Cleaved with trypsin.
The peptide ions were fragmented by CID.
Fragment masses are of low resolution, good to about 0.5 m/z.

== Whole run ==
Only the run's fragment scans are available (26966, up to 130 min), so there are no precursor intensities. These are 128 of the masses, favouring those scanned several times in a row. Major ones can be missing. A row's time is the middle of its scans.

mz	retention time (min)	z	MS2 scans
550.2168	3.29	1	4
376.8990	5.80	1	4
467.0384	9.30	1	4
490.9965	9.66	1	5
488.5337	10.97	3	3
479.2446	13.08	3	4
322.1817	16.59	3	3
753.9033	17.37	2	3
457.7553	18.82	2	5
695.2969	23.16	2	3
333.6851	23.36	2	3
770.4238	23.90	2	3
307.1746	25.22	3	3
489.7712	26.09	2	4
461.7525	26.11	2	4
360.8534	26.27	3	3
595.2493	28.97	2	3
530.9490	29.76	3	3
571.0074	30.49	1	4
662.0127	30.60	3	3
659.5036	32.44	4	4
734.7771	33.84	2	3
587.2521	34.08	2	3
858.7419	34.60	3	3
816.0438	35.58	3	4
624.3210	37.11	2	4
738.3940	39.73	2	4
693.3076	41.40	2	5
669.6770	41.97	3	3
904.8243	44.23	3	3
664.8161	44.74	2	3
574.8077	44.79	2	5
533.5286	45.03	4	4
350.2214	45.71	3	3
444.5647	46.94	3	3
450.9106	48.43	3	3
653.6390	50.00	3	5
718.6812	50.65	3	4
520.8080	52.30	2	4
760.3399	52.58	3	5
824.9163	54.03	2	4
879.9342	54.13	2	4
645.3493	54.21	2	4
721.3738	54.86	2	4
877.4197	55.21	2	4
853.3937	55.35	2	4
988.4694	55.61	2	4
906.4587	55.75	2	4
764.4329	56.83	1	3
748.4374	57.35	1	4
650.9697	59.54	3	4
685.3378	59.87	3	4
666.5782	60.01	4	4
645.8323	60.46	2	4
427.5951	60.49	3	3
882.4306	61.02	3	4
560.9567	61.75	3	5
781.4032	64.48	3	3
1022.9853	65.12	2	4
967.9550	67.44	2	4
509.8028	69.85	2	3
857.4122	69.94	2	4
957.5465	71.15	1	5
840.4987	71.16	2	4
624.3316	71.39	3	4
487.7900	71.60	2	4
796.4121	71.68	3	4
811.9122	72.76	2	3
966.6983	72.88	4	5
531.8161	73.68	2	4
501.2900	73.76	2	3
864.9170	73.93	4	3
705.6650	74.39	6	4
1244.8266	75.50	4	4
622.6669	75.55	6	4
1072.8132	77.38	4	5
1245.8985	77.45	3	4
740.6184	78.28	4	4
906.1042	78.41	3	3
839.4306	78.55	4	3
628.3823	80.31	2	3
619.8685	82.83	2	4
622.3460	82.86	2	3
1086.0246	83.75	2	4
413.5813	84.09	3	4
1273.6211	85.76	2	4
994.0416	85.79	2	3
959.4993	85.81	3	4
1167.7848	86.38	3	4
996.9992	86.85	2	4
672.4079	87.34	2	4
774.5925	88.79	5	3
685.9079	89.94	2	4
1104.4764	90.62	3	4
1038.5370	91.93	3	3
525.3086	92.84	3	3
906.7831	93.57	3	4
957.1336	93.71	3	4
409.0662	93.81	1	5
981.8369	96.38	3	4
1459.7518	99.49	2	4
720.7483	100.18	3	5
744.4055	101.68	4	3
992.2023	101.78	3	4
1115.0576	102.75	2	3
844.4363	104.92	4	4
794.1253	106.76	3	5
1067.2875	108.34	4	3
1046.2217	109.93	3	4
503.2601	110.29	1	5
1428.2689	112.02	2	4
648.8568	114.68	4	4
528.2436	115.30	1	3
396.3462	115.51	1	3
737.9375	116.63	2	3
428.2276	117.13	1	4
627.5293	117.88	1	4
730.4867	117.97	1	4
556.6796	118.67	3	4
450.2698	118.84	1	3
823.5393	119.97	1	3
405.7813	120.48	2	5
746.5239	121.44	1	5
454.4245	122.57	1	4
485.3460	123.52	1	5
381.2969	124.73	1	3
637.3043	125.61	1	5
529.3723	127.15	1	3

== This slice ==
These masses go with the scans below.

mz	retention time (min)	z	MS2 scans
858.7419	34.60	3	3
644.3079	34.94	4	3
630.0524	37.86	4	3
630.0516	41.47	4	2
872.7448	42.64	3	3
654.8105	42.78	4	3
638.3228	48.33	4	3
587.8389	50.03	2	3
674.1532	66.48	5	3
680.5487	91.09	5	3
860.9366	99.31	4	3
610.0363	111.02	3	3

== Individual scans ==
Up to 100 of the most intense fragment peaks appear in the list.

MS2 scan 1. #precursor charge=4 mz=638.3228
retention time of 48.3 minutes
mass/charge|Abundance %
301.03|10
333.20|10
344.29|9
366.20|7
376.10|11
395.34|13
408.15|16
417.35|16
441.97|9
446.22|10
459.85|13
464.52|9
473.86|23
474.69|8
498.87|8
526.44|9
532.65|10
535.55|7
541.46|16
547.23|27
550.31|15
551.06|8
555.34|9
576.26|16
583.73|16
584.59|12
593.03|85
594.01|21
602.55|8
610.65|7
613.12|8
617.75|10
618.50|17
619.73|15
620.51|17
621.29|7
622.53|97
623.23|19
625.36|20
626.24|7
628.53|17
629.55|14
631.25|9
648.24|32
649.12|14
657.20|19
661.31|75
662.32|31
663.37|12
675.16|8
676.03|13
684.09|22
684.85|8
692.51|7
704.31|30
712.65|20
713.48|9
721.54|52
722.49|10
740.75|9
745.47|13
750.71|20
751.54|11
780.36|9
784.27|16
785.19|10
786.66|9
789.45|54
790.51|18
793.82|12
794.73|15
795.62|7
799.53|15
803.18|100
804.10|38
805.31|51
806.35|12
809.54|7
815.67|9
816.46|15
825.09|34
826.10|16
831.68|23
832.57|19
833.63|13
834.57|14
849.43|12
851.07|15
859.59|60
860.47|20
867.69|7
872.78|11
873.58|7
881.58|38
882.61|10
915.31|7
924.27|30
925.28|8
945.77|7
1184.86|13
Plausible peptides:
#1 HYM(ox)QKEIYEQPNAIKNTLTGR (confidence 0.99)
Ion assignments:
b2	301.03
y3	333.20
b6(2+)	417.35
y4	446.22
b7(2+)	473.86
y5	547.23
b8(2+)	555.34
b4	576.26
y11(2+)	593.03
y6	661.31
y6 13C	662.32
b10(2+)	684.09
b5	704.31
y13(2+)	721.54
y7	789.45
y7 13C	790.51
y14(2+)	803.18
y20(3+)	805.31
b13(2+)	825.09
y15(2+)	859.59
b14(2+)	881.58
y16(2+)	924.27
b15(2+)	945.77

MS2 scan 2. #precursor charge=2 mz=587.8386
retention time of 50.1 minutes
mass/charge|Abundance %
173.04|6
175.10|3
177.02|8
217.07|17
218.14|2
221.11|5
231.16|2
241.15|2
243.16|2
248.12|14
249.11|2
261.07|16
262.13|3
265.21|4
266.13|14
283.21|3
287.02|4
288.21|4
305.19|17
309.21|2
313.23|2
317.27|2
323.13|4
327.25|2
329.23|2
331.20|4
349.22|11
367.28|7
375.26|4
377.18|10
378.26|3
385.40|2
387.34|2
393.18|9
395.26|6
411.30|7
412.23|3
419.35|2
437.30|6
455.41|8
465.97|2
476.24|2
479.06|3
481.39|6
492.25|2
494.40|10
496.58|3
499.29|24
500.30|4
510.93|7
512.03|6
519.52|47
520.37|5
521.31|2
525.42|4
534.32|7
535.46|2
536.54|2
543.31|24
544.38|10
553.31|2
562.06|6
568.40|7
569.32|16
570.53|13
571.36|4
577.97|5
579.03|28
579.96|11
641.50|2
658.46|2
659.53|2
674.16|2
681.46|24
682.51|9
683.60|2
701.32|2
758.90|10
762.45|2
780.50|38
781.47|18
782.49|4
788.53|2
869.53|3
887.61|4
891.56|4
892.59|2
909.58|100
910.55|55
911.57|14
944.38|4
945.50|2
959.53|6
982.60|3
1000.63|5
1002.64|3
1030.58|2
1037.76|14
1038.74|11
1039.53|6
Plausible peptides:
#1 HKEVFFVIR (confidence 0.99)
Ion assignments:
y1	175.10
b2-H2O	248.12
b2	266.13
a3	367.28
b3-H2O	377.18
y3	387.34
b3	395.26
b4-H2O	476.24
b4	494.40
y8(2+)	519.52
y4	534.32
y4 13C	535.46
p-H2O(2+)	579.03
y5	681.46
y5 13C	682.51
y6	780.50
y6 13C	781.47
b6	788.53
b7-H2O	869.53
b7	887.61
y7-H2O	891.56
y7	909.58
y7 13C	910.55
b8-H2O	982.60
b8	1000.63
y8	1037.76
y8 13C	1038.74

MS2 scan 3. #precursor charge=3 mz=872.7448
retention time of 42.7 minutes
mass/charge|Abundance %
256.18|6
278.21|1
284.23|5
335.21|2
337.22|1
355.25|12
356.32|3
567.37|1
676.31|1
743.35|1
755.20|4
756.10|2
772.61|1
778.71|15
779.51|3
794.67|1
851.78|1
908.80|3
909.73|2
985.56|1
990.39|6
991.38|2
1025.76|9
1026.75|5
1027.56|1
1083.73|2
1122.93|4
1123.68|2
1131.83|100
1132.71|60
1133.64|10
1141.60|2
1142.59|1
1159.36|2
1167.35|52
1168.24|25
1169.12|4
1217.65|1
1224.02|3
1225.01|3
Plausible peptides:
#1 K(ac)LAPDAYNNQIEYEHRAPEC(cam)R (confidence 0.95)
Ion assignments:
a2	256.18
b2	284.23
b3	355.25
b3 13C	356.32
y19(3+)	778.71
y14(2+)	908.80
y15(2+)	990.39
y16(2+)	1025.76
y18(2+)	1131.83
y19(2+)	1167.35
y20(2+)	1224.02

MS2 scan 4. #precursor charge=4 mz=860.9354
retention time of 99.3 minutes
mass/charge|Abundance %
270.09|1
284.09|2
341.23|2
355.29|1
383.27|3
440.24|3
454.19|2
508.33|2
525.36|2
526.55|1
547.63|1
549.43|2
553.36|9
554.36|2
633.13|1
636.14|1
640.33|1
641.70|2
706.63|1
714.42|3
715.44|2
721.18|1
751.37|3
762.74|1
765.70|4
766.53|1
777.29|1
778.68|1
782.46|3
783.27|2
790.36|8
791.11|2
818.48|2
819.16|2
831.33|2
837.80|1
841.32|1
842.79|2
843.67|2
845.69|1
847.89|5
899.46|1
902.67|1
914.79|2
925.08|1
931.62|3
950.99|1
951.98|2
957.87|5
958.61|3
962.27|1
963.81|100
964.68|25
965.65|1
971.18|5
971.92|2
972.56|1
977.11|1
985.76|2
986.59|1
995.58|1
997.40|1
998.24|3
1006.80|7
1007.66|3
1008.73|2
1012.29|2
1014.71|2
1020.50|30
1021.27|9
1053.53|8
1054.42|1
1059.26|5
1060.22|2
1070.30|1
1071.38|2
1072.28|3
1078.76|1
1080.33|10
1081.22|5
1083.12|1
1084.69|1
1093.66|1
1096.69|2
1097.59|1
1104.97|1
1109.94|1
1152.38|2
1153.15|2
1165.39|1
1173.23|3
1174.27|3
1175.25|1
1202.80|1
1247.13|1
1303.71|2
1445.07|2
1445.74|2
Plausible peptides:
#1 LGIVKPWNSTWFANTK(ac)EFADNLDSDFKVR (confidence 0.90)
#2 LGIVK(ac)PWNSTWFANTKEFADNLDSDFKVR (confidence 0.05)
Ion assignments for the first candidate:
b4	383.27
y6	751.37
y16(2+)	971.18
y17(2+)	1006.80
y25(3+)	1020.50
y18(2+)	1080.33
y19(2+)	1173.23

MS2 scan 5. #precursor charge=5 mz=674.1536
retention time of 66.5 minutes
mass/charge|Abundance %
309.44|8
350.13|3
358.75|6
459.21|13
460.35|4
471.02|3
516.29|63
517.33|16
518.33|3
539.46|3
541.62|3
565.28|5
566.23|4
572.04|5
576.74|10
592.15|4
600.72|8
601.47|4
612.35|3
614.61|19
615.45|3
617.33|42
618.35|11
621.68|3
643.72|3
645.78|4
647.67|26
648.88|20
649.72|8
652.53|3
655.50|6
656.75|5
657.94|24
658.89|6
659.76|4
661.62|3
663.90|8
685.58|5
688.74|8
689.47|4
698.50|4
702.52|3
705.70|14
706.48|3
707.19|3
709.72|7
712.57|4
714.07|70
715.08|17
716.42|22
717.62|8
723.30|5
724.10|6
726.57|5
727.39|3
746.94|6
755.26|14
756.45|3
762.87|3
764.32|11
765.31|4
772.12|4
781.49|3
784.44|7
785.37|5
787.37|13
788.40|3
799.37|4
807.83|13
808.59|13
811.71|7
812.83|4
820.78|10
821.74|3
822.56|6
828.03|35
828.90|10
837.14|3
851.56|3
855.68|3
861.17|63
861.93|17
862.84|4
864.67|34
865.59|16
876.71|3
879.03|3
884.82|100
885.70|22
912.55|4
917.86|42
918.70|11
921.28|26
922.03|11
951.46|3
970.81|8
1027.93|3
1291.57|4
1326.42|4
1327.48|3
Plausible peptides:
#1 HKAEYTPHVDTGDYIIVLNADKVAVTGNK(ac)R (confidence 0.99)
Ion assignments:
y3	459.21
y3 13C	460.35
y4	516.29
y4 13C	517.33
b15(3+)	576.74
b16(3+)	614.61
y5	617.33
y5 13C	618.35
b17(3+)	647.67
y12(2+)	657.94
y6	716.42
y6 13C	717.62
y7	787.37
y7 13C	788.40
b14(2+)	807.83
y15(2+)	820.78
b22(3+)	828.03
b23(3+)	861.17
b15(2+)	864.67
b24(3+)	884.82
b25(3+)	917.86
b16(2+)	921.28

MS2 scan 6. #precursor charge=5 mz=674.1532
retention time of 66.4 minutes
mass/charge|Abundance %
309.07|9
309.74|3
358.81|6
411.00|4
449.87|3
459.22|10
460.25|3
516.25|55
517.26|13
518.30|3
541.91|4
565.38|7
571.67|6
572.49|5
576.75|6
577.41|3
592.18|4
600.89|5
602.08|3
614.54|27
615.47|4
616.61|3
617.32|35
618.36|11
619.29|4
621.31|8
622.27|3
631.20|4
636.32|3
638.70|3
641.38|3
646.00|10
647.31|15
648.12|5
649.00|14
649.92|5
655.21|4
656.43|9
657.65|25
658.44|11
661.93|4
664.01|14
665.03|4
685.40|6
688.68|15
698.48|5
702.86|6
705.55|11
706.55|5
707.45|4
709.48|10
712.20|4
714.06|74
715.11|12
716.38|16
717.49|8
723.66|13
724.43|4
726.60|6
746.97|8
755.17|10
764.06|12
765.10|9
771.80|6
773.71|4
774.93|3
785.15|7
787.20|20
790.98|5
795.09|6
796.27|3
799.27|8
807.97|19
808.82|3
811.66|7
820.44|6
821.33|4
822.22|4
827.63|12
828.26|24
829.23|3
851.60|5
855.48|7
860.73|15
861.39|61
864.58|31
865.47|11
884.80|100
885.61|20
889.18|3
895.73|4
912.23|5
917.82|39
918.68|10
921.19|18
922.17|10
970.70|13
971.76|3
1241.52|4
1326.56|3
The same precursor as scan 5 and at about the same time. The peaks in common include scan 5's b17(3+), b24(3+), b25(3+), y3, y4, y5, y6 and y15(2+).
Plausible peptides:
#1 HKAEYTPHVDTGDYIIVLNADKVAVTGNK(ac)R (confidence 0.99)
Ion assignments:
y5(2+) or a3	309.07
y3	459.22
y3 13C	460.25
y4	516.25
y4 13C	517.26
b16(3+)	614.54
y5	617.32
y5 13C	618.36
b17(3+)	647.31
y6	716.38
y6 13C	717.49
b20(3+)	746.97
y14(2+)	764.06
b14(2+)	807.97
y15(2+)	820.44
b15(2+)	864.58
b24(3+)	884.80
b25(3+)	917.82
b16(2+)	921.19
b17(2+)	970.70

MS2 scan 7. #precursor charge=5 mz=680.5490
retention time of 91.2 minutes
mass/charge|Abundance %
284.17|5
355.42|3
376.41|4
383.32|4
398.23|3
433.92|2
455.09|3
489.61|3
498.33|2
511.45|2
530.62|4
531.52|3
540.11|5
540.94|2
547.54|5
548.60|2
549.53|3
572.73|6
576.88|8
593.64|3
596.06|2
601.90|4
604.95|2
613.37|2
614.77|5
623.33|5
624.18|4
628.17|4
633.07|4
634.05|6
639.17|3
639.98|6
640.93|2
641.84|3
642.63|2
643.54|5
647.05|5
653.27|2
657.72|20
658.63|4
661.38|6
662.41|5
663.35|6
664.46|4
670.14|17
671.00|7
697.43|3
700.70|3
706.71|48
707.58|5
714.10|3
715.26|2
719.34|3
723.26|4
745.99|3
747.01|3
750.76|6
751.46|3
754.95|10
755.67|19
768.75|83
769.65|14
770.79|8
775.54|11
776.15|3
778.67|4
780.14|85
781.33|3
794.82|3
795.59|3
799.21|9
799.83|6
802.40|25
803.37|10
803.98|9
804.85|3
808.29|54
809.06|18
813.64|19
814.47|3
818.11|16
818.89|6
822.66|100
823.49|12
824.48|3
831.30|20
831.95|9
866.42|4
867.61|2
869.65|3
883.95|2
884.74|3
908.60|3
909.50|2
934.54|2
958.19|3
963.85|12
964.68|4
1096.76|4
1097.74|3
Plausible peptides:
#1 LGIVKPWNSTWFANTKEFADNLDSDFKVR (confidence 0.99)
Ion assignments:
b3	284.17
b4	383.32
b5	511.45
y17(3+)	657.72
y18(3+)	706.71
y6	751.46
y19(3+)	768.75
b14-H2O(2+)	799.21
y20(3+)	802.40
b14(2+)	808.29
y21(3+)	831.30
y7	866.42
y7 13C	867.61
b8	908.60
y24(3+)	963.85

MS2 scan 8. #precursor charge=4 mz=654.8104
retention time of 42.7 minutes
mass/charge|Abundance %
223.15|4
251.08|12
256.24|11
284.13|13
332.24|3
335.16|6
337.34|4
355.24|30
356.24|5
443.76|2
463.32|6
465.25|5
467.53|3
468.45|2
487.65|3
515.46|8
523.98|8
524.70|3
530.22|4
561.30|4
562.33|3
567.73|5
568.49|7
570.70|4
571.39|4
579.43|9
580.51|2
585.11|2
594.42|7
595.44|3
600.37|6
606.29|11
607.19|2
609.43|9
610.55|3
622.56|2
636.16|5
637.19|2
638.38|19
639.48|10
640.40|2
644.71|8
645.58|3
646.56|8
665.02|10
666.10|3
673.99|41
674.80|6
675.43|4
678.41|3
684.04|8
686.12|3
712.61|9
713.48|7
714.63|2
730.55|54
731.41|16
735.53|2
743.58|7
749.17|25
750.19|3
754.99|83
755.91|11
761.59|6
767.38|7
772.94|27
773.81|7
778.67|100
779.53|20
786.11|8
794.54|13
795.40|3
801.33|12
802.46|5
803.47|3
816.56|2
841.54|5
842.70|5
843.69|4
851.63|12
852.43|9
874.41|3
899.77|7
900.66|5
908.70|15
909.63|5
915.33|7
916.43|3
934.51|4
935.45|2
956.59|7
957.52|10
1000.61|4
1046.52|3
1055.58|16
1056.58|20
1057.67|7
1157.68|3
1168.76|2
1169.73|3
Same neutral mass as scan 3, at another charge and at about the same time. Shared peaks include scan 3's b2, b3, y14(2+) and y19(3+).
Plausible peptides:
#1 K(ac)LAPDAYNNQIEYEHRAPEC(cam)R (confidence 0.98)
Ion assignments:
a2	256.24
b2	284.13
y2	335.16
b3	355.24
b3 13C	356.24
y4	561.30
b10(2+)	579.43
y14(3+)	606.29
y9(2+)	609.43
b6	638.38
b6 13C	639.48
y10(2+)	673.99
y11(2+)	730.55
y18(3+)	754.99
y19(3+)	778.67
y12(2+)	794.54
b7	801.33
b7 13C	802.46
y13(2+)	851.63
y14(2+)	908.70

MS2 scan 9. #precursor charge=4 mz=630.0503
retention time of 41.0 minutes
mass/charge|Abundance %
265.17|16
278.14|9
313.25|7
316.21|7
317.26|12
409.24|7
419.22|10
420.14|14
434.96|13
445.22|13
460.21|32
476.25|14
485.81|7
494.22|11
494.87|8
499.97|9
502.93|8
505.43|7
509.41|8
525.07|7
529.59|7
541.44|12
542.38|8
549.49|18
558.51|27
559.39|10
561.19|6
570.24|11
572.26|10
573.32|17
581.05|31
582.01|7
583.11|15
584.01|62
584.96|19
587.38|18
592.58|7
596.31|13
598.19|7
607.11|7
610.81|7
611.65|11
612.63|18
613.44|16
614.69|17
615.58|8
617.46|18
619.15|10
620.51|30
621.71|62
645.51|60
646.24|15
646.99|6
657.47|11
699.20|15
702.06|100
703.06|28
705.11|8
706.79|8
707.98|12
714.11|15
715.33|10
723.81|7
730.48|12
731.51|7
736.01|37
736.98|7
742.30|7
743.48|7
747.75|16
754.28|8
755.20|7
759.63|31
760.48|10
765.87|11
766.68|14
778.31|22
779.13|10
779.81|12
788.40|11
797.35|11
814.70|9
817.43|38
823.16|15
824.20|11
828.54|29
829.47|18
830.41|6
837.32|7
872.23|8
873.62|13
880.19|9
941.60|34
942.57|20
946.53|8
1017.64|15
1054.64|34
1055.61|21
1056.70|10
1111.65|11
Plausible peptides:
#1 KLAPDAYNNQIEYEHRAPECR (confidence 0.99)
Ion assignments:
y2	278.14
b3	313.25
b9(2+)	494.22
b10(2+)	558.51
y9(2+) or y14-H2O(3+)	581.05
b6	596.31
y10(2+)	645.51
y11(2+)	702.06
y18(3+)	736.01
b7-NH3	742.30
y19(3+) or b7	759.63
y12(2+)	765.87
y13(2+)	823.16
y14(2+)	880.19
y17(2+)	1054.64

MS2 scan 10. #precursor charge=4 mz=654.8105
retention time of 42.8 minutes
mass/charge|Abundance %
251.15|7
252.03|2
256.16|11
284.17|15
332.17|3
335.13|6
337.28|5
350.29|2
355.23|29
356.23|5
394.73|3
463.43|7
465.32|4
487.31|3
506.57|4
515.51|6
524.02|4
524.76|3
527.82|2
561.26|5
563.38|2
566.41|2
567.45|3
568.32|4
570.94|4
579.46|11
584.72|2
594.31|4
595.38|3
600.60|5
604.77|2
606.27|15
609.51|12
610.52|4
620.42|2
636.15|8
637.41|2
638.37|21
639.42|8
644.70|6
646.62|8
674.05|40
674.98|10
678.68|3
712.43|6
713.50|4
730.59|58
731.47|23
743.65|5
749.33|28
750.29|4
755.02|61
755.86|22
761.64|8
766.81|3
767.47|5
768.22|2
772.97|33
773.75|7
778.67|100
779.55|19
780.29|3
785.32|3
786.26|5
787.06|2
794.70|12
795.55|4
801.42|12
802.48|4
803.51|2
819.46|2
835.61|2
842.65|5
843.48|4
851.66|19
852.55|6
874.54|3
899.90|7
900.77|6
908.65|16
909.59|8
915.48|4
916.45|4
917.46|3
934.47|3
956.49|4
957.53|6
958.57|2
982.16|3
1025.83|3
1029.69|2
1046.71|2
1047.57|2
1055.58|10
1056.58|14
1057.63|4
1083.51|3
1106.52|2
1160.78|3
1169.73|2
Same neutral mass as scan 3, in a different charge state and at about the same time. The peaks in common include that scan's b2, b3, y14(2+) and y19(3+).
Plausible peptides:
#1 K(ac)LAPDAYNNQIEYEHRAPEC(cam)R (confidence 0.95)
Ion assignments:
a2	256.16
b2	284.17
y2	335.13
b3	355.23
b3 13C	356.23
y4	561.26
b5	567.45
b10(2+)	579.46
y14(3+)	606.27
y9(2+)	609.51
b11(2+)	636.15
b6	638.37
b6 13C	639.42
y10(2+)	674.05
y11(2+)	730.59
y18(3+)	755.02
b13-H2O(2+)	772.97
y19(3+)	778.67
y12(2+)	794.70
b7	801.42
b7 13C	802.48
y13(2+)	851.66
y14(2+)	908.65
b8	915.48

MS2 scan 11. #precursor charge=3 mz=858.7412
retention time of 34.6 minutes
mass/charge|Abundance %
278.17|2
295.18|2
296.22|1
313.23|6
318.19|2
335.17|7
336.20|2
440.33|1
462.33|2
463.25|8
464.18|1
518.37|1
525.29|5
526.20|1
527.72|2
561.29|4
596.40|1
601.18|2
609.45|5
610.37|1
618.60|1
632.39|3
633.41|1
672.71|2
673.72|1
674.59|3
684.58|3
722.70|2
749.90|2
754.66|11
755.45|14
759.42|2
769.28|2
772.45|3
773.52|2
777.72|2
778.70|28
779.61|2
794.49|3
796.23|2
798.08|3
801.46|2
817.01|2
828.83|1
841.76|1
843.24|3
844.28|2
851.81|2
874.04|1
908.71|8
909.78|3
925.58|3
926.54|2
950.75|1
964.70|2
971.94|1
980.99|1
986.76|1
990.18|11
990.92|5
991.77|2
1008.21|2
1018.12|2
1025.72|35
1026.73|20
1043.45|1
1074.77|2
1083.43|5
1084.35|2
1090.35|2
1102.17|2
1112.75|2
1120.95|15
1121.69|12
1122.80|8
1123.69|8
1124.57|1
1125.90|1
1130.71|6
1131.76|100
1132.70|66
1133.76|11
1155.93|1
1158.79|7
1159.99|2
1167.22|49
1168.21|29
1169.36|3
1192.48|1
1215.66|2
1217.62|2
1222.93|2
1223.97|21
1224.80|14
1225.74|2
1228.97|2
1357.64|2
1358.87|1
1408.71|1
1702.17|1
Compared with scan 9, the neutral mass is about 57.03 Da heavier. The peaks in common include that scan's b3. Moved by the same mass, divided by the ion's charge: that scan's y2 to 335.17, y12(2+) to 794.49, y14(2+) to 908.71, y18(3+) to 754.66.
Plausible peptides:
#1 KLAPDAYNNQIEYEHRAPEC(cam)R (confidence 0.99)
Ion assignments:
b3	313.23
y2	335.17
y7(2+)	463.25
b5	525.29
b5 13C	526.20
y8(2+)	527.72
y4	561.29
y9(2+)	609.45
y5	632.39
y18(3+)	754.66
b7	759.42
y19(3+)	778.70
y12(2+)	794.49
y14(2+)	908.71
y7	925.58
y7 13C	926.54
y15(2+)	990.18
y16(2+)	1025.72
b19(2+)	1120.95
y18(2+)	1131.76
y19(2+)	1167.22
y20(2+)	1223.97

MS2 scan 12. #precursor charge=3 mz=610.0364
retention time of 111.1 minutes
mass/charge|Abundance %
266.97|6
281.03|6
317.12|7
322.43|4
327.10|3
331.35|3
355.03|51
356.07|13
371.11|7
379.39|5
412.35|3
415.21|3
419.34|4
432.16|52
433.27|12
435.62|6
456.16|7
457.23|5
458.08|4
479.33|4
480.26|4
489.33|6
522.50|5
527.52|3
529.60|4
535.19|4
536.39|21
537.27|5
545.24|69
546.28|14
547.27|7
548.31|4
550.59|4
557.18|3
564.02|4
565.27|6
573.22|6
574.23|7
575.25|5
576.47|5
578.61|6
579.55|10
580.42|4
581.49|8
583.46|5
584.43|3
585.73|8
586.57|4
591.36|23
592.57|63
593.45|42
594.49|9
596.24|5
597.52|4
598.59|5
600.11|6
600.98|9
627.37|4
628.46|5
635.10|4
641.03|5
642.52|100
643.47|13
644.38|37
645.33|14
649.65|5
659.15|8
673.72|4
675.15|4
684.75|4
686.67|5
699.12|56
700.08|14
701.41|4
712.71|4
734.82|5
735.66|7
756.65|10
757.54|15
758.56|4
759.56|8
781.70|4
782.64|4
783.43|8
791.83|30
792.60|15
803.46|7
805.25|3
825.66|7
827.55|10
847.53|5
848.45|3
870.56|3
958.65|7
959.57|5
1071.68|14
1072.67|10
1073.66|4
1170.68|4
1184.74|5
Plausible peptides:
#1 FVLEDKLILLVLDAAR (confidence 0.99)
Ion assignments:
y3	317.12
y4	432.16
y4 13C	433.27
b4	489.33
b9(2+)	536.39
y5	545.24
y5 13C	546.28
b10(2+)	592.57
b11(2+)	642.52
y6	644.38
y6 13C	645.33
b12(2+)	699.12
b13(2+)	756.65
y7	757.54
y7 13C	758.56
y14(2+) or b14(2+)	791.83
b15(2+) or b7-H2O	827.55
y8	870.56
b8	958.65
b8 13C	959.57
b9	1071.68
b9 13C	1072.67
b10	1184.74

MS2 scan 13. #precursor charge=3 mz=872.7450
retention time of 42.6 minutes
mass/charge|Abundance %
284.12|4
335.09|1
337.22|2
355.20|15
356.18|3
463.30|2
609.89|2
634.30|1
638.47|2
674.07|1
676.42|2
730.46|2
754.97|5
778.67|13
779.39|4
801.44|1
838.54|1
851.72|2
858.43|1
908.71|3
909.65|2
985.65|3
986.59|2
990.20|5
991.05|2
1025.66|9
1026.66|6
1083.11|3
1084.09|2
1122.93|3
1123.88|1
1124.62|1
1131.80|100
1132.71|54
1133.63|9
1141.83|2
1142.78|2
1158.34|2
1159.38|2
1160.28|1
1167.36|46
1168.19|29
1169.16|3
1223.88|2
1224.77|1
The same neutral mass as scan 10, at another charge and at about the same time. Recurring here: scan 10's b3, y11(2+), y13(2+), y14(2+), y18(3+) and y19(3+).
Plausible peptides:
#1 K(ac)LAPDAYNNQIEYEHRAPEC(cam)R (confidence 0.95)
Ion assignments:
b3-H2O	337.22
b3	355.20
b3 13C	356.18
y7(2+)	463.30
y11(2+)	730.46
y18(3+)	754.97
y19(3+)	778.67
y13(2+)	851.72
y14(2+)	908.71
y15(2+)	990.20
y16(2+)	1025.66
y17(2+)	1083.11
y18(2+)	1131.80
y19(2+)	1167.36
y20(2+)	1223.88

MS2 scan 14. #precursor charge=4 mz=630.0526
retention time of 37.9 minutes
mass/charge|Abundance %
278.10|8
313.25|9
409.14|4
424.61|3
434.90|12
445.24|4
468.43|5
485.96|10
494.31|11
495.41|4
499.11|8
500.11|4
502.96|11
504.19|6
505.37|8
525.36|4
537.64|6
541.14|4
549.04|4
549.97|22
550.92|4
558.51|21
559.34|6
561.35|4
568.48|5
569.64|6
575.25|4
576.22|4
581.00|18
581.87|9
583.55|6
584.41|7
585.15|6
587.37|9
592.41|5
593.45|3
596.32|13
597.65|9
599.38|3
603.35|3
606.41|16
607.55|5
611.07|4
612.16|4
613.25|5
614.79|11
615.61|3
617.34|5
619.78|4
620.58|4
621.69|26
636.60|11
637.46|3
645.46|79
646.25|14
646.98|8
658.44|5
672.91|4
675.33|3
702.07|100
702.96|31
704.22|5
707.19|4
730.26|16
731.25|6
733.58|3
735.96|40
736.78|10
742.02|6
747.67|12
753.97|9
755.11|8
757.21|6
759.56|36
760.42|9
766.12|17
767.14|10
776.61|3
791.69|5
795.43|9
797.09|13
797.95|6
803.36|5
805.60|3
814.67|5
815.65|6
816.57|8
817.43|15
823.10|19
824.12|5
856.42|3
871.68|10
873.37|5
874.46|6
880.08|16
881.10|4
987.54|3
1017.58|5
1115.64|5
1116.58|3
Same precursor as scan 9, but 3 min earlier. Recurring here: that scan's b10(2+), y2, y10(2+), y11(2+), y12(2+), y13(2+), y14(2+) and y18(3+).
Plausible peptides:
#1 KLAPDAYNNQIEYEHRAPECR (confidence 0.99)
Ion assignments:
y2	278.10
b3	313.25
y7(2+)	434.90
b9(2+)	494.31
b5	525.36
b10(2+)	558.51
y5	575.25
y9(2+) or y14-H2O(3+)	581.00
b6	596.32
b11(2+)	614.79
y10(2+)	645.46
y11(2+)	702.07
y18(3+)	735.96
b19(3+)	747.67
y19(3+) or b7	759.56
y12(2+)	766.12
y13(2+)	823.10
b8	873.37
y14(2+)	880.08
b9	987.54
b10	1115.64
b10 13C	1116.58

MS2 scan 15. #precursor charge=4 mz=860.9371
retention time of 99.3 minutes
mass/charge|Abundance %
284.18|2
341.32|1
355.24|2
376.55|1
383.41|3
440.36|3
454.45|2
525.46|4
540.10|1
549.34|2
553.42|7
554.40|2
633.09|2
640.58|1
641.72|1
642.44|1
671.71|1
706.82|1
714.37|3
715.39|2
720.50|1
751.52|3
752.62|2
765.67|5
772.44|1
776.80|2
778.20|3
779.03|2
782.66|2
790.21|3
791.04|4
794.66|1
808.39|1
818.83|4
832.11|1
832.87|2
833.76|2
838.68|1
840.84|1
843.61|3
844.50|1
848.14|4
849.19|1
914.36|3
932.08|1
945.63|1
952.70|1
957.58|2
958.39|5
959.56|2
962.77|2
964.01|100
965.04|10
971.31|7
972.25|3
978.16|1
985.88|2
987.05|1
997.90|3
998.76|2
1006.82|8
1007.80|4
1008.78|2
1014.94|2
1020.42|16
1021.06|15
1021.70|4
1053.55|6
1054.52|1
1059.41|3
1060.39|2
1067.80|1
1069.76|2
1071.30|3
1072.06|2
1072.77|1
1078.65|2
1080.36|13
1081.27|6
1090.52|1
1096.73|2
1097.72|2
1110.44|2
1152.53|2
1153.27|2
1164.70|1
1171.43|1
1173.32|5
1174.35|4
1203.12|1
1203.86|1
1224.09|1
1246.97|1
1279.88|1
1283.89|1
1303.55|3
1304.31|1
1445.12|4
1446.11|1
Same precursor as scan 4 and at about the same time. Shared peaks include scan 4's b4, y6, y17(2+), y18(2+), y19(2+) and y25(3+).
Plausible peptides:
#1 LGIVKPWNSTWFANTK(ac)EFADNLDSDFKVR (confidence 0.95)
Ion assignments:
b4	383.41
y6	751.52
y6 13C	752.62
y17(2+)	1006.82
y25(3+)	1020.42
y18(2+)	1080.36
b10	1096.73
b10 13C	1097.72
y19(2+)	1173.32

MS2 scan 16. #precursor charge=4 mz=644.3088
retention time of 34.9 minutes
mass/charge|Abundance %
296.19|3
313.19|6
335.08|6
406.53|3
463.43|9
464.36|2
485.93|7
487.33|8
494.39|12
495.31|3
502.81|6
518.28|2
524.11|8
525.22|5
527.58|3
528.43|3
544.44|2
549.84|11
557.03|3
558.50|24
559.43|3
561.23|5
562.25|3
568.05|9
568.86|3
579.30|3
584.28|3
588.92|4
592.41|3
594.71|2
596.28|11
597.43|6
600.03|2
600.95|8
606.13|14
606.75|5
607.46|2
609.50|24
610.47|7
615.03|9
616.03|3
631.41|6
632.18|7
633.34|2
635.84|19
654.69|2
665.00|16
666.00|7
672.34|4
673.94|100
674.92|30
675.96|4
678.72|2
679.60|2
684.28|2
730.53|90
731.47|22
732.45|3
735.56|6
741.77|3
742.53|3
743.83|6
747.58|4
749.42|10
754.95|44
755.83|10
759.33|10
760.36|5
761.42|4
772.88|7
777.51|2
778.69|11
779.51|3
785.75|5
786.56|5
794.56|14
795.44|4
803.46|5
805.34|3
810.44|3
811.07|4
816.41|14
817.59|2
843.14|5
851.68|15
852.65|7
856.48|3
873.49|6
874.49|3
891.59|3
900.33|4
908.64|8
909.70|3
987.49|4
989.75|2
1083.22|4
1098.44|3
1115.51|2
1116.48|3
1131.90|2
Same neutral mass as scan 11, at another charge and at about the same time. Shared peaks include scan 11's y2, y4, y7(2+), y9(2+), y12(2+), y14(2+), y18(3+) and y19(3+).
Plausible peptides:
#1 KLAPDAYNNQIEYEHRAPEC(cam)R (confidence 0.99)
Ion assignments:
b3	313.19
y2	335.08
y7(2+)	463.43
b9(2+)	494.39
b10(2+)	558.50
y4	561.23
y13(3+)	568.05
b6	596.28
y14(3+) or b11-H2O(2+)	606.13
y9(2+)	609.50
b11(2+)	615.03
y10-H2O(2+)	665.00
y10(2+)	673.94
y11(2+)	730.53
y18(3+)	754.95
b7	759.33
b7 13C	760.36
y19(3+)	778.69
y12(2+)	794.56
b14-H2O(2+) or y20(3+)	816.41
y13(2+)	851.68
b8	873.49
b8 13C	874.49
y14(2+)	908.64
b9	987.49
b10	1115.51

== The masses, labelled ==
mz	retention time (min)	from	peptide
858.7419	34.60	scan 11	KLAPDAYNNQIEYEHRAPEC(cam)R
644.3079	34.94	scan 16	KLAPDAYNNQIEYEHRAPEC(cam)R
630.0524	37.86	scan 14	KLAPDAYNNQIEYEHRAPECR
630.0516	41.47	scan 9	KLAPDAYNNQIEYEHRAPECR
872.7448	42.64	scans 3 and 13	K(ac)LAPDAYNNQIEYEHRAPEC(cam)R
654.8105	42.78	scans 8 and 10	K(ac)LAPDAYNNQIEYEHRAPEC(cam)R
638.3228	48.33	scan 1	HYM(ox)QKEIYEQPNAIKNTLTGR
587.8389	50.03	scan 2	HKEVFFVIR
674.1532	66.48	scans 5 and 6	HKAEYTPHVDTGDYIIVLNADKVAVTGNK(ac)R
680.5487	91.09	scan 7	LGIVKPWNSTWFANTKEFADNLDSDFKVR
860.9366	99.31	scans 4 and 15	LGIVKPWNSTWFANTK(ac)EFADNLDSDFKVR
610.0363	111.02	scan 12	FVLEDKLILLVLDAAR